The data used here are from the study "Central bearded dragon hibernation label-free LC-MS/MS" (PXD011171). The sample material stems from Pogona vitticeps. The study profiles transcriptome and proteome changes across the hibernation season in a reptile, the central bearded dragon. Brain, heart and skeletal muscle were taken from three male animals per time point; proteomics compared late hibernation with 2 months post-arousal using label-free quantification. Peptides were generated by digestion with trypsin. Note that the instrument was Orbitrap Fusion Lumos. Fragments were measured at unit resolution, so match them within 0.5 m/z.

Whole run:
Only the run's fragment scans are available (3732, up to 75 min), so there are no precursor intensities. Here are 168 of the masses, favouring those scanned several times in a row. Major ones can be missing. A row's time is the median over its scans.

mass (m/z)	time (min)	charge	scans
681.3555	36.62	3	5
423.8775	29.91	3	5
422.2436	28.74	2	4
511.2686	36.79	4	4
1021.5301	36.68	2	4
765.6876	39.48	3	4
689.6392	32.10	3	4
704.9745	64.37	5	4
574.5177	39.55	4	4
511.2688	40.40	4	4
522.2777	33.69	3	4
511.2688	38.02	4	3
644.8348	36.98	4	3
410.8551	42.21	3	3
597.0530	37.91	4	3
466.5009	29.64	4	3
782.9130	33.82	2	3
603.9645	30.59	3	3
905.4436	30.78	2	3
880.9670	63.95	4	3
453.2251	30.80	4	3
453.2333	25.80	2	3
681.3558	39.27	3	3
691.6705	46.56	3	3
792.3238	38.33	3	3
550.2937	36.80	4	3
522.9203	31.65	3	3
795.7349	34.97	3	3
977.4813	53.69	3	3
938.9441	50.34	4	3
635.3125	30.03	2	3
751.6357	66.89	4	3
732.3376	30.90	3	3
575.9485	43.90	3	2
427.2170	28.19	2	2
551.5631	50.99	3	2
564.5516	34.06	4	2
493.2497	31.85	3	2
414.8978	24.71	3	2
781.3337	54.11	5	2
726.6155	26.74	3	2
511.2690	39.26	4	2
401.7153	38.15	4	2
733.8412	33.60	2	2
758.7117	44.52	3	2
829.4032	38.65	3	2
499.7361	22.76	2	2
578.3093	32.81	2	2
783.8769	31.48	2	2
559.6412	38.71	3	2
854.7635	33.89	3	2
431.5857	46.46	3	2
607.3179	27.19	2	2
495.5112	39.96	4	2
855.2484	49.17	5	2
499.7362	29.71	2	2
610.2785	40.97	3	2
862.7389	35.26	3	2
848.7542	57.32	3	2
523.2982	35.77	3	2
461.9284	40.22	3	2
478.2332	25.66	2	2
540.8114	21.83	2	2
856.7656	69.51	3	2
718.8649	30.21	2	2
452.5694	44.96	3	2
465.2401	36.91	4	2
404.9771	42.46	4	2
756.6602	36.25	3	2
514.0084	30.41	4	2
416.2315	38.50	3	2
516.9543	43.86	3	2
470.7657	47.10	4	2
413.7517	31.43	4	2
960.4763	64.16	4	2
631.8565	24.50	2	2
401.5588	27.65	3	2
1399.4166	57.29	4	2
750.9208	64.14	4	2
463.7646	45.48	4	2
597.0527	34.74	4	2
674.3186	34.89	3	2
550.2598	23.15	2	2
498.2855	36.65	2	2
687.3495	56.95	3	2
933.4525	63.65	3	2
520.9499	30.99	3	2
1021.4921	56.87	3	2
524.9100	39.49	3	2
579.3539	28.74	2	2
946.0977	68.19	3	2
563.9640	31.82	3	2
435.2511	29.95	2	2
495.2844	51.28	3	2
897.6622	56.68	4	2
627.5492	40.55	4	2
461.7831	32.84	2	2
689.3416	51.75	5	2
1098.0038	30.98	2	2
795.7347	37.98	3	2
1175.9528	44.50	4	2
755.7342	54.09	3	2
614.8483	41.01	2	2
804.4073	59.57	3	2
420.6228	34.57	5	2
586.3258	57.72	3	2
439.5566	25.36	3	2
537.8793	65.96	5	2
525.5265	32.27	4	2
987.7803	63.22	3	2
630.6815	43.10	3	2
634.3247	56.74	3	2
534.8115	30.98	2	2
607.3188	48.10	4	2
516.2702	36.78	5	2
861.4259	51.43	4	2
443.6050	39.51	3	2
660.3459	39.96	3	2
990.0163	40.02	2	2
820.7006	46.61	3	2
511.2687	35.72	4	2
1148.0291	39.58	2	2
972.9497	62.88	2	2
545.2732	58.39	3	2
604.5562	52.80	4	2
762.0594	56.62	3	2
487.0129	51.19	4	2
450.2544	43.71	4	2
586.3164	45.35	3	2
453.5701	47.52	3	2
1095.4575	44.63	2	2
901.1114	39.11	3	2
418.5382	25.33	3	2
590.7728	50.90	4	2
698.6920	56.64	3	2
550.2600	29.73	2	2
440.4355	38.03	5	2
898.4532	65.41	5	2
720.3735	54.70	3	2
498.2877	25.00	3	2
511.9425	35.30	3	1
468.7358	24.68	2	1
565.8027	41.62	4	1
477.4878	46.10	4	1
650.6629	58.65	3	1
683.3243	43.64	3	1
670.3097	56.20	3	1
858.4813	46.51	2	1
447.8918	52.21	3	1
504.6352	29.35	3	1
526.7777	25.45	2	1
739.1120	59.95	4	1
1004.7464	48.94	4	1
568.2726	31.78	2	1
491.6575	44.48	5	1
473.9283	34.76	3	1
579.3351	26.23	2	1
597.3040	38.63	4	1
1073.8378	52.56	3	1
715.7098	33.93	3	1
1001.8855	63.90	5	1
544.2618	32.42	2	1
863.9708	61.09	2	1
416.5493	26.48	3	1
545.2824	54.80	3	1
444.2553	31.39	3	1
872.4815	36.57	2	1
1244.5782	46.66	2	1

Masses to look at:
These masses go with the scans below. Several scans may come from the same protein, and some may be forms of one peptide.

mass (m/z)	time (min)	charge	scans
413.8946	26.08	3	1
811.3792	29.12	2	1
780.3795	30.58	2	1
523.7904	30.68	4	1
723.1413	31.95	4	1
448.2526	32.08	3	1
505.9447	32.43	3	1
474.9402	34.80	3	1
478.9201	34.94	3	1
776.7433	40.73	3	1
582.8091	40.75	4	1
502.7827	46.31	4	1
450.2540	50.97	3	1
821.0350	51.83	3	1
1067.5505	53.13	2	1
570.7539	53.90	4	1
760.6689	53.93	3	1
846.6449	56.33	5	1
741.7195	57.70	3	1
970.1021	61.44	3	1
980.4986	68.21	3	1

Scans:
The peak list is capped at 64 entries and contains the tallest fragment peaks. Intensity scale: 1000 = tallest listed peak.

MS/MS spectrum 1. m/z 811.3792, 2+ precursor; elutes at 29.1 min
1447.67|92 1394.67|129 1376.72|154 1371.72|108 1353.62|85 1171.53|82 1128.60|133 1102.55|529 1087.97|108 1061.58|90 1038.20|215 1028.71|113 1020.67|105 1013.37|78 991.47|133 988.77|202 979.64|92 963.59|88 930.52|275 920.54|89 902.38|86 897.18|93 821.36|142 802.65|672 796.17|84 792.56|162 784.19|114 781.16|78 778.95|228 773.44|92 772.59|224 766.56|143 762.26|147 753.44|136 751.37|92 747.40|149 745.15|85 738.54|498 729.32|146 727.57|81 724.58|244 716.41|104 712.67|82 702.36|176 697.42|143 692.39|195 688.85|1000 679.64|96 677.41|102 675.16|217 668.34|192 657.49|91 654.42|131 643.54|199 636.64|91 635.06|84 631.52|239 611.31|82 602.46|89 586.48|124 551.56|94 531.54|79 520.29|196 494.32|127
Interpreted peaks: 520.29 (y4), 692.39 (y6), 821.36 (y7), 920.54 (y8), 991.47 (y9), 1128.60 (y10), 1394.67 (y12), 494.32 (b4), 702.36 (b6), 930.52 (b8), 1102.55 (b10), 1376.72 (b12), 738.54 (b13^2), 1447.67 (a13), 688.85 (b12^2 or y12-H2O^2), 802.65 (prec-H2O^2)
Call: ARHEHAVEGDC[Carbamidomethyl]NVK 99%

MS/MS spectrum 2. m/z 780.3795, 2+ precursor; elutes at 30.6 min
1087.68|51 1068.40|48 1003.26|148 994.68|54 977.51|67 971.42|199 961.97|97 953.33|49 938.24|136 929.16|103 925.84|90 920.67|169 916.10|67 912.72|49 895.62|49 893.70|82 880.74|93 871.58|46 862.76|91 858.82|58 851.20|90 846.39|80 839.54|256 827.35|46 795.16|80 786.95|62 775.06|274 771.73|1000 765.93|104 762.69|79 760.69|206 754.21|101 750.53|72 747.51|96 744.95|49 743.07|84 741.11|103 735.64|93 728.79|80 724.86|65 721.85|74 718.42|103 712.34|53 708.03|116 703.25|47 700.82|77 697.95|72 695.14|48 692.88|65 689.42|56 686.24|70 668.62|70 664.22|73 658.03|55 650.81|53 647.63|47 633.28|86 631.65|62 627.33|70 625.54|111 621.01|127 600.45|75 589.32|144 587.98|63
Interpreted peaks: 589.32 (y5), 1003.26 (y9), 971.42 (b9), 953.33 (b9-H2O), 771.73 (prec-H2O^2)
Call: QSQGREGLDQAQSR 90%

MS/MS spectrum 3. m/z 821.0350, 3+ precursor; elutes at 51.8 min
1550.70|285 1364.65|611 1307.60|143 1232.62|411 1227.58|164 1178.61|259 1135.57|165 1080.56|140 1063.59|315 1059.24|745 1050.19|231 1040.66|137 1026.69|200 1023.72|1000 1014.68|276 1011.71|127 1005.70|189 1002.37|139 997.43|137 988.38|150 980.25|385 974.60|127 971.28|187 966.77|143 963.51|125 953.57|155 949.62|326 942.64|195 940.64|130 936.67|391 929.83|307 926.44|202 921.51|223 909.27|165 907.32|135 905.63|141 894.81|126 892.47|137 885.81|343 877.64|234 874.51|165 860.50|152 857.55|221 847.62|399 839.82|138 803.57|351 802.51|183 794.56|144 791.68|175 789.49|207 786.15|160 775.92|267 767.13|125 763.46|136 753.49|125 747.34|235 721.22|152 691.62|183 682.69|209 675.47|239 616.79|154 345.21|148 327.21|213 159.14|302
Interpreted peaks: 675.47 (y6), 847.62 (y8), 1063.59 (y10), 1178.61 (y11), 1307.60 (y12), 1364.65 (y13), 1550.70 (y14), 775.92 (y14^2), 857.55 (y15^2), 885.81 (y16^2), 936.67 (y17^2), 980.25 (y18^2), 1059.24 (y20^2), 345.21 (b3), 767.13 (y14-H2O^2), 1050.19 (y20-H2O^2), 327.21 (b3-H2O), 682.69 (y19^3 or y13^2), 1014.68 (b20-H2O^2 or y19-H2O^2), 1023.72 (y19^2 or b20^2)
Call: ASWASSTGYWGEDSEGDTGTIKR 99%

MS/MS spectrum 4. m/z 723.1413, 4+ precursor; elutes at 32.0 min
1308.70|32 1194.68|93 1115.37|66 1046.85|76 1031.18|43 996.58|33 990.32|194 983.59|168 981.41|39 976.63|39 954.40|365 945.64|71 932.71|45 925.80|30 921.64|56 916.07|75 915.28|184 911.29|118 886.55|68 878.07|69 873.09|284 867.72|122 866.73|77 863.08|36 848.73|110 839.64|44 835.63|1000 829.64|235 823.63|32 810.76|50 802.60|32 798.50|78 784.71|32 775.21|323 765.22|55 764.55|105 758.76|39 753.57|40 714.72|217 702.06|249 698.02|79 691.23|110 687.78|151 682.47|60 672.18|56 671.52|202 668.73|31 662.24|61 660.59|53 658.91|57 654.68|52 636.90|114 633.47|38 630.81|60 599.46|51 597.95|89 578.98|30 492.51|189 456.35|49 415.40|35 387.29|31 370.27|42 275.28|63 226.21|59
Interpreted peaks: 275.28 (y2), 633.47 (y6), 415.40 (y8^2), 886.55 (y9), 983.59 (y10), 492.51 (y10^2), 1194.68 (y12), 597.95 (y12^2), 775.21 (y15^2), 867.72 (y17^2), 911.29 (y18^2), 636.90 (y19^3), 990.32 (y20^2), 1046.85 (y21^2), 764.55 (y23^3), 599.46 (b6), 798.50 (b8), 671.52 (b14^2), 784.71 (b16^2), 848.73 (b17^2), 1031.18 (b21^2), 687.78 (b21^3), 915.28 (b28^3), 370.27 (b4-NH3), 829.64 (y8 or b26^3), 954.40 (y19^2 or b19^2)
Call: SGNKPDAKIASSGKPEKPNPGPVATGEKK 99%

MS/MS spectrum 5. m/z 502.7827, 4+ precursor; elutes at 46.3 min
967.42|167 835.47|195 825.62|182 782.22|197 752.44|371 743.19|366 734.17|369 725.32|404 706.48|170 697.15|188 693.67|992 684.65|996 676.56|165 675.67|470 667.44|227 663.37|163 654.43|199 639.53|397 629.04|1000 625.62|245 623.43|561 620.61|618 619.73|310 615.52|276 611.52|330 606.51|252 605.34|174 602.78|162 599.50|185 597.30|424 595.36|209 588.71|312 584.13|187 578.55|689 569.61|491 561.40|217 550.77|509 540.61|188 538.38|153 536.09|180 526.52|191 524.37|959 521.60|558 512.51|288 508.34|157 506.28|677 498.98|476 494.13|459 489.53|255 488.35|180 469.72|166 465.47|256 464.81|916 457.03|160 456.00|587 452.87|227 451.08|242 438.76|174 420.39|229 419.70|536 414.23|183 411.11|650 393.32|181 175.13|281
Interpreted peaks: 175.13 (y1), 521.60 (y9^2), 578.55 (y10^2), 629.04 (y11^2), 419.70 (y11^3), 693.67 (y12^2), 743.19 (y13^2), 411.11 (b4), 524.37 (b5), 623.43 (b6), 752.44 (b7), 967.42 (b9), 569.61 (b11^2), 725.32 (b14^2), 782.22 (b15^2), 393.32 (b4-H2O), 605.34 (b6-H2O), 835.47 (b8-H2O)
Call: HSVSIVETNLGVGRIDRR 99%

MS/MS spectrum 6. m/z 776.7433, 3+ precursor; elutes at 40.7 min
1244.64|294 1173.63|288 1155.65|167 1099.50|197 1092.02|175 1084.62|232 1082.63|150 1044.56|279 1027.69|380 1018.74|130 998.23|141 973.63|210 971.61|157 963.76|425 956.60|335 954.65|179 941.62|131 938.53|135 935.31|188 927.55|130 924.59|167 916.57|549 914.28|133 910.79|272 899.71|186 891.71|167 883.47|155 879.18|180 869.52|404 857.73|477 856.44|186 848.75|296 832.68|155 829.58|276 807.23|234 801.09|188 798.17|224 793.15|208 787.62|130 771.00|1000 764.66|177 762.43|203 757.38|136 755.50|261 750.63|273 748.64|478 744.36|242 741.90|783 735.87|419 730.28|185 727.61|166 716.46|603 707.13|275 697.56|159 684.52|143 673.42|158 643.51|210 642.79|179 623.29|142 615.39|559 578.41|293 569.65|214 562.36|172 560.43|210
Interpreted peaks: 615.39 (y5), 716.46 (y6), 829.58 (y7), 916.57 (y8), 1044.56 (y9), 1173.63 (y10), 1244.64 (y11), 787.62 (y14^2), 684.52 (b6), 755.50 (b7), 869.52 (b8), 956.60 (b9), 1084.62 (b10), 707.13 (b13^2), 750.63 (b14^2), 807.23 (b15^2), 857.73 (b16^2), 963.76 (b18^2), 1027.69 (b19^2), 938.53 (b9-H2O), 578.41 (b11^2 or y10-H2O^2), 1155.65 (b11 or y10-H2O), 771.00 (prec-H2O^3)
Call: LALTREANSKAEQSITPDQQK 99%

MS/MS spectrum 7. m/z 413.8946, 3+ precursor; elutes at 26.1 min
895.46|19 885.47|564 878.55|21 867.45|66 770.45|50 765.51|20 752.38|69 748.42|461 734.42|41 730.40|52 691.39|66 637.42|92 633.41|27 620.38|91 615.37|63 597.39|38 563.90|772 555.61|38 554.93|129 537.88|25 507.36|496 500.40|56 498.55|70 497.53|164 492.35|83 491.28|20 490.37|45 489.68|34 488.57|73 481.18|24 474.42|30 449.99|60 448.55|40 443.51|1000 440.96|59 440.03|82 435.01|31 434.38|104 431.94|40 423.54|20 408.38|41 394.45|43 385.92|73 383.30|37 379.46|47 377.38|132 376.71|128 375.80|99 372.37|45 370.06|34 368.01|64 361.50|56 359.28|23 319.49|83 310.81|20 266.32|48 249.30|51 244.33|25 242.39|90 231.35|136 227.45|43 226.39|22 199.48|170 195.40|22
Interpreted peaks: -
Call: none found

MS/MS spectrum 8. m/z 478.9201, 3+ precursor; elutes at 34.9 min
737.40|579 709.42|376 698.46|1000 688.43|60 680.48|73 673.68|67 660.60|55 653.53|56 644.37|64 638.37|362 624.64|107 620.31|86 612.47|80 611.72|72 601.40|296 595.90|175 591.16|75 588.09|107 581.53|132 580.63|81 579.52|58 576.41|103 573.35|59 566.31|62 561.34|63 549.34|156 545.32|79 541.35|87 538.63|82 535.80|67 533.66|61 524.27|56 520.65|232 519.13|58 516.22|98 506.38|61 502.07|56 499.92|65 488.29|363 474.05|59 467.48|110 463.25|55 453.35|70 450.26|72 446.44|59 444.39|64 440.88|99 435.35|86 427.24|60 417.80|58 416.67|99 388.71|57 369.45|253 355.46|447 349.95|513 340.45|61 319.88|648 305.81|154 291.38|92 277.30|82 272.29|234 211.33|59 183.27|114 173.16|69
Interpreted peaks: 272.29 (y2), 488.29 (y4), 601.40 (y5), 698.46 (y6), 349.95 (y6^2), 291.38 (b5^2), 638.37 (b6), 319.88 (b6^2), 737.40 (b7), 369.45 (b7^2), 680.48 (y6-H2O), 427.24 (b4-NH3), 620.31 (b6-H2O)
Call: SAREHGVPLSEPR 99%

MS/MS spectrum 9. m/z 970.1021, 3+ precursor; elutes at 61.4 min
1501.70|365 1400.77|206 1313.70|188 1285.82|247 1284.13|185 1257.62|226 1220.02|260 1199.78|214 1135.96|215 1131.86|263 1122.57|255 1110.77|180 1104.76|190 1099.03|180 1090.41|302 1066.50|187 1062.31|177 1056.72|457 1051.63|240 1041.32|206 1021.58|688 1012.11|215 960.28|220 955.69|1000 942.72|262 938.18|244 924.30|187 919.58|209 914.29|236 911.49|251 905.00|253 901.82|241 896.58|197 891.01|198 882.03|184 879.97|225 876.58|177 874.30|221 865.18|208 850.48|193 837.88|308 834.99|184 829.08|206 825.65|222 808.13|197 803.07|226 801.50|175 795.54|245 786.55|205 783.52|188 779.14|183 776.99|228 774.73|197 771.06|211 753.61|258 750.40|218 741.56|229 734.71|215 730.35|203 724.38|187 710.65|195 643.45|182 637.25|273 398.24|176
Interpreted peaks: 637.25 (y5), 1051.63 (y8), 1285.82 (y10), 1400.77 (y11), 1501.70 (y12), 808.13 (y13^2), 1056.72 (y18^2), 1135.96 (y20^2), 1257.62 (y22^2)
Call: SGSYDESAAPAEEITDSFWEVGNYKR 90%

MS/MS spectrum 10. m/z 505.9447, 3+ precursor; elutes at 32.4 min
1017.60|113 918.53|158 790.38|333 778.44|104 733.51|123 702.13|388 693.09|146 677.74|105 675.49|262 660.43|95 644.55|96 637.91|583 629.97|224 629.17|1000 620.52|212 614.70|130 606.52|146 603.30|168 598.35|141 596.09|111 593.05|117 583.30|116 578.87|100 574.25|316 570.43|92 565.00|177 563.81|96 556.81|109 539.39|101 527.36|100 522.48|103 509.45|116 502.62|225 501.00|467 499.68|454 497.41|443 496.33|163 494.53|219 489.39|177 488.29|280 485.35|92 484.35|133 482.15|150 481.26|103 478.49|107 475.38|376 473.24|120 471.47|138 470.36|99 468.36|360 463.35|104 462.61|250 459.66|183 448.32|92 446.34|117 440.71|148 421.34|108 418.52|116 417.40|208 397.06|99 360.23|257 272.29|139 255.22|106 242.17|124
Interpreted peaks: 360.23 (y3), 475.38 (y4), 574.25 (y5), 675.49 (y6), 790.38 (y7), 918.53 (y8), 1017.60 (y9), 509.45 (y9^2), 637.91 (y11^2), 702.13 (y12^2), 468.36 (y12^3), 242.17 (b2), 598.35 (b5), 421.34 (b7^2), 578.87 (b10^2), 481.26 (b4-H2O)
Call: LKQEVKDTVDGQR 99%

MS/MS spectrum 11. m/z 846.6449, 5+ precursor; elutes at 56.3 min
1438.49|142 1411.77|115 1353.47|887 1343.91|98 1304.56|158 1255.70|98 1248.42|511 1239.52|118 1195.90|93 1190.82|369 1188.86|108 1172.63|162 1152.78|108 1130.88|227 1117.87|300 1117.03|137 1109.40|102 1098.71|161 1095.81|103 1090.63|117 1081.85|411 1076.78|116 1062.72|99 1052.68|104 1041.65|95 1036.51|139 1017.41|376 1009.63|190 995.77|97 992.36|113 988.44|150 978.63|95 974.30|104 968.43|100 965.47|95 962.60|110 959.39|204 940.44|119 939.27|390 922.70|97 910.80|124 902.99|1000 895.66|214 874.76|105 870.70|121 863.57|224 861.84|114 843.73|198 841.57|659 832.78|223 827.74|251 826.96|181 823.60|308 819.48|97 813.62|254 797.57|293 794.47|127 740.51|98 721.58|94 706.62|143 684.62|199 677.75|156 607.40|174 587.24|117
Interpreted peaks: 863.57 (y7), 978.63 (y8), 1172.63 (y10), 939.27 (y16^2), 1017.41 (y18^2), 1081.85 (y19^2), 1190.82 (y21^2), 1248.42 (y22^2), 832.78 (y22^3), 1353.47 (y24^2), 1438.49 (y26^2), 740.51 (b6), 841.57 (b7), 1255.70 (b11), 1411.77 (b13), 706.62 (b13^2), 823.60 (b7-H2O)
Call: YREPPPTPPGYVGIPIDFAEGVSHPVRKPPDYNVALQR 99%

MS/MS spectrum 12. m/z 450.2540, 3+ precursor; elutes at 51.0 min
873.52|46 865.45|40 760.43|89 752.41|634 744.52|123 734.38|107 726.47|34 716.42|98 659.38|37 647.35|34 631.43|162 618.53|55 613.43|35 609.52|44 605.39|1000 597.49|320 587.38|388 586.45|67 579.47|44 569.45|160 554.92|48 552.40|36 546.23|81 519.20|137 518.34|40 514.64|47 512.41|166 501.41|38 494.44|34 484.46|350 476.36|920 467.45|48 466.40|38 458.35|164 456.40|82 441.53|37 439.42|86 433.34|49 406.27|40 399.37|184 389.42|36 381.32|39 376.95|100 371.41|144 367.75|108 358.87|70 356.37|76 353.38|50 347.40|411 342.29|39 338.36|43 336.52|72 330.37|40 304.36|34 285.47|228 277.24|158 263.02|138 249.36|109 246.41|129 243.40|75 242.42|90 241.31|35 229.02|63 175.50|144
Interpreted peaks: 246.41 (y2), 347.40 (y3), 476.36 (y4), 605.39 (y5), 752.41 (y6), 376.95 (y6^2), 865.45 (y7), 433.34 (y7^2), 618.53 (y10^2), 242.42 (b2), 371.41 (b3), 484.46 (b4), 597.49 (b5), 744.52 (b6), 873.52 (b7), 552.40 (b9^2), 458.35 (y4-H2O), 367.75 (y6-H2O^2), 353.38 (b3-H2O), 466.40 (b4-H2O), 467.45 (b4-NH3), 456.40 (a4)
Call: LKELIFEETAR 99%

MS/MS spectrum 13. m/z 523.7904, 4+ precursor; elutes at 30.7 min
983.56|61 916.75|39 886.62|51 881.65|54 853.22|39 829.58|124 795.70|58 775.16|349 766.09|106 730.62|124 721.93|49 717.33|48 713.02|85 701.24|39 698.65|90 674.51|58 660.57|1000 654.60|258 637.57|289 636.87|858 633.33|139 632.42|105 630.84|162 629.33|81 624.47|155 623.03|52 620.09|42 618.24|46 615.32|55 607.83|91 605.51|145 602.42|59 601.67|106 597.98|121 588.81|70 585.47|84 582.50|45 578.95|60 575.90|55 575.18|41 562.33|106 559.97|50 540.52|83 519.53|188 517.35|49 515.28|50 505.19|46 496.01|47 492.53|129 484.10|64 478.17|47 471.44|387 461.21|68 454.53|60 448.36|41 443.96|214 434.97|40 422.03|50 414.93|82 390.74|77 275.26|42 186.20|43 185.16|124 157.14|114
Compared with scan 4, this peptide measures about 797.40 Da lighter. Recurring here: scan 4's y2, y6, y9, y10, y10^2, y12^2, y15^2 and y19^3. Shifted by that mass, divided by the ion's charge: scan 4's b21^2 to 632.42 (b13^2 here).
Interpreted peaks: 275.26 (y2), 461.21 (y4), 562.33 (y5), 633.33 (y6), 829.58 (y8), 886.62 (y9), 443.96 (y9^2), 983.56 (y10), 492.53 (y10^2), 597.98 (y12^2), 775.16 (y15^2), 607.83 (y18^3), 636.87 (y19^3), 660.57 (y20^3), 185.16 (b2), 632.42 (b13^2), 730.62 (b15^2), 615.32 (y6-H2O), 540.52 (y11-H2O^2), 157.14 (a2), 766.09 (b16^2 or y15-H2O^2), 519.53 (prec-H2O^4)
Call: IASSGKPEKPNPGPVATGEKK 99%

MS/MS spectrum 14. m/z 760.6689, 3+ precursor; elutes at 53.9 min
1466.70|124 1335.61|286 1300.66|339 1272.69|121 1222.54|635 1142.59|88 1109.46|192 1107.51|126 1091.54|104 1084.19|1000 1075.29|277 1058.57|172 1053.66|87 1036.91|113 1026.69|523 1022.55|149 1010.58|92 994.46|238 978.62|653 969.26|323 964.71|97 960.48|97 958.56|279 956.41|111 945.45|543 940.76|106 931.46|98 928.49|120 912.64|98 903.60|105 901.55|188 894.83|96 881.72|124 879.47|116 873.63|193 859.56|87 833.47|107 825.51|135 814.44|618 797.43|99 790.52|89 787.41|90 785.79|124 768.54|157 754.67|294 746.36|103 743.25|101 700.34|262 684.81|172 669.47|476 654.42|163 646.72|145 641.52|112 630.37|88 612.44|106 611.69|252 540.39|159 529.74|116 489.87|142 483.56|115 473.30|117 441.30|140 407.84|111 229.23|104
Interpreted peaks: 441.30 (y3), 540.39 (y4), 700.34 (y5), 814.44 (y6), 407.84 (y6^2), 945.45 (y7), 473.30 (y7^2), 1058.57 (y8), 483.56 (y11^3), 940.76 (y14^2), 969.26 (y15^2), 1026.69 (y16^2), 684.81 (y16^3), 1084.19 (y17^2), 229.23 (b2), 833.47 (b7), 1107.51 (b9), 1222.54 (b10), 611.69 (b10^2), 1335.61 (b11), 1466.70 (b12), 1053.66 (b17^2), 797.43 (y6-NH3), 931.46 (y14-H2O^2), 754.67 (prec-H2O^3)
Call: IDDGYRLC[Carbamidomethyl]NDLMNC[Carbamidomethyl]VHER 99%

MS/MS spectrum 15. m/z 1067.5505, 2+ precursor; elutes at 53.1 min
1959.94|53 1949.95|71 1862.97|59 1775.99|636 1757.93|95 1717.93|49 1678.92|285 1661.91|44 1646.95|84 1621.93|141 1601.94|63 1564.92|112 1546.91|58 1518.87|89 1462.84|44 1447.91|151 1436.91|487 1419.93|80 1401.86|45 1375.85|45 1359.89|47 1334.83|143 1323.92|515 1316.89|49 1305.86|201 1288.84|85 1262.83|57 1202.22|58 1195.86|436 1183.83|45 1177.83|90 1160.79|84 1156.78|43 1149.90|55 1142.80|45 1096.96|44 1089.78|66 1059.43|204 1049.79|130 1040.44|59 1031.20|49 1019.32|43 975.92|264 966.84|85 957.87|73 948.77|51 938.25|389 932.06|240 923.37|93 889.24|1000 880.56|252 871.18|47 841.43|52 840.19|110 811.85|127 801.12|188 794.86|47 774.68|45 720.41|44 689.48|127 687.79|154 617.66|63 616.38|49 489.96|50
Interpreted peaks: 616.38 (y5), 687.79 (y6), 1195.86 (y10), 1323.92 (y11), 1436.91 (y12), 1564.92 (y13), 1621.93 (y14), 1678.92 (y15), 840.19 (y15^2), 1775.99 (y16), 1862.97 (y17), 932.06 (y17^2), 1949.95 (y18), 975.92 (y18^2), 1334.83 (b13), 1447.91 (b14), 1518.87 (b15), 1646.95 (b16), 1717.93 (b17), 1049.79 (y9-NH3), 1177.83 (y10-H2O), 1305.86 (y11-H2O), 1546.91 (y13-H2O), 1661.91 (y15-NH3), 1757.93 (y16-H2O), 923.37 (y17-H2O^2), 966.84 (y18-H2O^2), 1316.89 (b13-H2O), 811.85 (y14^2 or b9), 1419.93 (y12-NH3 or a14)
Call: ALSSPGGQLQEEHLAQALER 99%

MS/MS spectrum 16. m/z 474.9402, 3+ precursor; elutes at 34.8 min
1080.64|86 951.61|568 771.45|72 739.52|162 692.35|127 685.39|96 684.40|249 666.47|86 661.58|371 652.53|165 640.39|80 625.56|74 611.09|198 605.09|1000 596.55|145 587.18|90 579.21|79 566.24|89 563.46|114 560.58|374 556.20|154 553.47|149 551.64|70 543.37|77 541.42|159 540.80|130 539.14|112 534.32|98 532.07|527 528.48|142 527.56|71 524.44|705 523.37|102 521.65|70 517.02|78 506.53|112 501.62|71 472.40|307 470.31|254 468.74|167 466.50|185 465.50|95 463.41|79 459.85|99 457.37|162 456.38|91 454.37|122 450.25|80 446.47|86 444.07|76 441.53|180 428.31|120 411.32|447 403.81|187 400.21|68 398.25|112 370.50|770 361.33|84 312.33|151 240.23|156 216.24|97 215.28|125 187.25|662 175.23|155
Interpreted peaks: -
Call: no peptide assigned

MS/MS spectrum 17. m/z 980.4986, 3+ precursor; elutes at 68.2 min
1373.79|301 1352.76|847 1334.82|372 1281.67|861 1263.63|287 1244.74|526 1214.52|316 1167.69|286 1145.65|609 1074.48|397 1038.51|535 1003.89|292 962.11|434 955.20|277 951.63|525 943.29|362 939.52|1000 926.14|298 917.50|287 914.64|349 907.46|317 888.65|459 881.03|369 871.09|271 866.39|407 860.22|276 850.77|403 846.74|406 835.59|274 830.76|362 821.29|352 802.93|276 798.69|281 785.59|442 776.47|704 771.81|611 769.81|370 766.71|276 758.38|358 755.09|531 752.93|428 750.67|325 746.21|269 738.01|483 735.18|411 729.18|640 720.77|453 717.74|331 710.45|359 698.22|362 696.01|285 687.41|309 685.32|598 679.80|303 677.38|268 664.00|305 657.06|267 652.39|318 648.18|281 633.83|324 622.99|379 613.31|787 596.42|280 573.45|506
Interpreted peaks: 613.31 (y5), 776.47 (y6), 939.52 (y7), 1038.51 (y8), 1167.69 (y9), 1281.67 (y10), 1352.76 (y11), 685.32 (b6), 1074.48 (b9), 1145.65 (b10), 573.45 (b10^2), 1244.74 (b11), 622.99 (b11^2), 1373.79 (b12), 687.41 (b12^2), 738.01 (b13^2), 951.63 (b17^2), 596.42 (y5-NH3), 1263.63 (y10-H2O), 917.50 (a8)
Call: RELQGTPYEAVETLANEVYYPELVR 99%

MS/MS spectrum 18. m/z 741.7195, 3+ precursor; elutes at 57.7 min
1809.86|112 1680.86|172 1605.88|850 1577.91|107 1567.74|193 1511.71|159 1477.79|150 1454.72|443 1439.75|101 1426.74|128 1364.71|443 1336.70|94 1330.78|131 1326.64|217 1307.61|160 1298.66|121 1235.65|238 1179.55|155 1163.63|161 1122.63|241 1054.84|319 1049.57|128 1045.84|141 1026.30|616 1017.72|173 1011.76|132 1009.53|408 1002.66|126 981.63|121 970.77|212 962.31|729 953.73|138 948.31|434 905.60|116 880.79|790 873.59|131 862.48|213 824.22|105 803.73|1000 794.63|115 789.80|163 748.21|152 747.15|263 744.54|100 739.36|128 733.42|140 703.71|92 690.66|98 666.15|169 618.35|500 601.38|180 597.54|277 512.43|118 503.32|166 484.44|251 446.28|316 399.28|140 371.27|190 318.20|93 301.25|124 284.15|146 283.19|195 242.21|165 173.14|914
Relative to scan 12, this peptide measures about 874.40 Da heavier. Shared peaks include that scan's b2, b3, b4, b5, b6 and b7.
Interpreted peaks: 173.14 (y2), 301.25 (y3), 618.35 (y6), 1049.57 (y9), 242.21 (b2), 371.27 (b3), 484.44 (b4), 597.54 (b5), 744.54 (b6), 873.59 (b7), 1002.66 (b8), 1330.78 (b11), 666.15 (b11^2), 1477.79 (b12), 739.36 (b12^2), 1605.88 (b13), 803.73 (b13^2), 880.79 (b15^2), 962.31 (b16^2), 1026.30 (b17^2), 1054.84 (b18^2), 703.71 (b18^3), 283.19 (y3-H2O), 446.28 (y4-H2O), 503.32 (y5-H2O), 601.38 (y6-NH3), 794.63 (b13-H2O^2)
Call: LKELIFEETARFQPGYQGP 99%

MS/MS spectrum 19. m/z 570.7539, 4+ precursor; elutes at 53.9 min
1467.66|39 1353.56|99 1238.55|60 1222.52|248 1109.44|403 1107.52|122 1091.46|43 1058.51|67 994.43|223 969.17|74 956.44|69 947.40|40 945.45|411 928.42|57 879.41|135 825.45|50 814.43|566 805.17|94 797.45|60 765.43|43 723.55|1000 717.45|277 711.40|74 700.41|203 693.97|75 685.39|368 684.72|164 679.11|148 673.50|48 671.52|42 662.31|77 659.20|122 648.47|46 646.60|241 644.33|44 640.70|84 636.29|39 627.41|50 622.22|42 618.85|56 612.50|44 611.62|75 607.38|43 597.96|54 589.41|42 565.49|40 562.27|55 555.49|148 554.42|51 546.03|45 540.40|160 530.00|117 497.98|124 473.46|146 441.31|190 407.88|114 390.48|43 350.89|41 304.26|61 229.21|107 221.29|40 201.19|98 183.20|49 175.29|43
The same neutral mass as scan 14, at another charge and at about the same time. The peaks in common include scan 14's y5, y6, y6^2, y7, y7^2, y8, y15^2 and y16^3.
Interpreted peaks: 175.29 (y1), 304.26 (y2), 441.31 (y3), 221.29 (y3^2), 540.40 (y4), 700.41 (y5), 350.89 (y5^2), 814.43 (y6), 407.88 (y6^2), 945.45 (y7), 473.46 (y7^2), 1058.51 (y8), 530.00 (y8^2), 644.33 (y10^2), 969.17 (y15^2), 646.60 (y15^3), 684.72 (y16^3), 229.21 (b2), 1107.52 (b9), 554.42 (b9^2), 1222.52 (b10), 797.45 (y6-NH3), 928.42 (y7-NH3), 201.19 (a2), 640.70 (y15-H2O^3 or y15-NH3^3)
Call: IDDGYRLC[Carbamidomethyl]NDLMNC[Carbamidomethyl]VHER 99%

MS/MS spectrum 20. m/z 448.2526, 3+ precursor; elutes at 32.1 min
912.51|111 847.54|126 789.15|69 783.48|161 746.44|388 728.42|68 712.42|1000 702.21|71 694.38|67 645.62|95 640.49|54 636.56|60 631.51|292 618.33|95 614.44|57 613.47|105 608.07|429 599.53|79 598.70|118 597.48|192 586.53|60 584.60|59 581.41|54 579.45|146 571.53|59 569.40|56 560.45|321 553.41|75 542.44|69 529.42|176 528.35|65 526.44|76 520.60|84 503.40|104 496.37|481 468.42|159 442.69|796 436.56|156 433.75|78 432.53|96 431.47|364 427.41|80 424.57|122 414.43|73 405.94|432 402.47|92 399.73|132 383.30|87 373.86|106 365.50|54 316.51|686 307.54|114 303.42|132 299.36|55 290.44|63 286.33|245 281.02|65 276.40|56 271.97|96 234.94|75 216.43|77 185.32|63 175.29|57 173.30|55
Interpreted peaks: 303.42 (y2), 431.47 (y3), 216.43 (y3^2), 560.45 (y4), 631.51 (y5), 316.51 (y5^2), 746.44 (y6), 373.86 (y6^2), 847.54 (y7), 424.57 (y7^2), 529.42 (y9^2), 286.33 (b2), 383.30 (b3), 496.37 (b4), 597.48 (b5), 299.36 (b5^2), 712.42 (b6), 783.48 (b7), 912.51 (b8), 414.43 (y3-NH3), 542.44 (y4-H2O), 613.47 (y5-H2O), 579.45 (b5-H2O), 468.42 (a4), 520.60 (y9-H2O^2 or b9^2), 442.69 (prec-H2O^3), 432.53 (y3+i)
Call: [Acetyl]-SRPLTDAEKRK 99%

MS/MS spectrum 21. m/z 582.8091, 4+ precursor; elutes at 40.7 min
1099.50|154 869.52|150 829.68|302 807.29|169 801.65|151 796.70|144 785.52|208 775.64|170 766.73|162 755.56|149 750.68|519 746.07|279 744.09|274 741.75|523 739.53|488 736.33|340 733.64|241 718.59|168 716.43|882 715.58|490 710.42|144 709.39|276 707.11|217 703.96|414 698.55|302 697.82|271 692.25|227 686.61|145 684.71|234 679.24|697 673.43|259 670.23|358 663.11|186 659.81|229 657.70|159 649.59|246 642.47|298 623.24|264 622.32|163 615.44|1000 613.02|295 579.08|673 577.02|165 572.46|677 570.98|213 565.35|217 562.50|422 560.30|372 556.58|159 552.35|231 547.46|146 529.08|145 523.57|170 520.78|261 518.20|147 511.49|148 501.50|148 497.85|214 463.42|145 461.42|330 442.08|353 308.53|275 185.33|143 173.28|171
The same neutral mass as scan 6, at another charge and at about the same time. The peaks in common include scan 6's b7, b8, b13^2, b14^2, b15^2, y5, y6 and y7.
Interpreted peaks: 518.20 (y4), 615.44 (y5), 308.53 (y5^2), 716.43 (y6), 829.68 (y7), 623.24 (y11^2), 715.58 (y19^3), 739.53 (y20^3), 185.33 (b2), 755.56 (b7), 869.52 (b8), 707.11 (b13^2), 750.68 (b14^2), 807.29 (b15^2), 572.46 (b16^3)
Call: LALTREANSKAEQSITPDQQK 99%

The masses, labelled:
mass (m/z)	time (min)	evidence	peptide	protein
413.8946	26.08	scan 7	no label	-
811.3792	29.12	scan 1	ARHEHAVEGDC[Carbamidomethyl]NVK	AHSG
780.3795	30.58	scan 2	QSQGREGLDQAQSR	RAPGEF2
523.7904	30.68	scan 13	IASSGKPEKPNPGPVATGEKK	CEND1
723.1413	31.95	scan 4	SGNKPDAKIASSGKPEKPNPGPVATGEKK	CEND1
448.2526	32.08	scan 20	[Acetyl]-SRPLTDAEKRK	PYGM
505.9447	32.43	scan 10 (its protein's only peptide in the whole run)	LKQEVKDTVDGQR	GRIPAP1 (rests on one peptide)
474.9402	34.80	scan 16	no label	-
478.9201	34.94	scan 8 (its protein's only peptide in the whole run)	SAREHGVPLSEPR	PRRC2C (rests on one peptide)
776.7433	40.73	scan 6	LALTREANSKAEQSITPDQQK	PACSIN1
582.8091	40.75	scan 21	LALTREANSKAEQSITPDQQK	PACSIN1
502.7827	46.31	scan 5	HSVSIVETNLGVGRIDRR	RAPGEF2
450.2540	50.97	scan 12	LKELIFEETAR	MAPK3
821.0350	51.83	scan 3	ASWASSTGYWGEDSEGDTGTIKR	RAPGEF2
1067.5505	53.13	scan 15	ALSSPGGQLQEEHLAQALER	PCSK1N
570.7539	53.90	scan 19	IDDGYRLC[Carbamidomethyl]NDLMNC[Carbamidomethyl]VHER	PACSIN1
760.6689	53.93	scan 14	IDDGYRLC[Carbamidomethyl]NDLMNC[Carbamidomethyl]VHER	PACSIN1
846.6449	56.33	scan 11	YREPPPTPPGYVGIPIDFAEGVSHPVRKPPDYNVALQR	RAPGEF2
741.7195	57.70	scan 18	LKELIFEETARFQPGYQGP	MAPK3
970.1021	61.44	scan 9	SGSYDESAAPAEEITDSFWEVGNYKR	PACSIN1
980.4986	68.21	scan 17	RELQGTPYEAVETLANEVYYPELVR	PCSK1N

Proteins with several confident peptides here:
- Scans 2, 3, 5 and 11: 4 peptides of Rap guanine nucleotide exchange factor 2 (RAPGEF2, A0A6J0SL10). These scans cover residues 1328-1345, 1463-1499 and 1549-1586 of its 1651 residues.
- Scans 4 and 13: 2 peptides of Cell cycle exit and neuronal differentiation protein 1 (CEND1, A0ABM5F8I4). These scans cover residues 9-37 of its 137 residues.
- Scans 6, 9, 14, 19 and 21: 3 peptides of Protein kinase C and casein kinase substrate in neurons protein 1 isoform X1 (PACSIN1, A0ABM5G786). These scans cover residues 2-27, 32-49 and 169-189 of its 445 residues.
- Scans 12 and 18: 2 peptides of Mitogen-activated protein kinase (MAPK3, A0A6J0U5L5). These scans cover residues 358-376 of its 376 residues.
- Scans 15 and 17: 2 peptides of ProSAAS (PCSK1N, A0A6J0VAV9). These scans cover residues 105-129 and 136-155 of its 363 residues.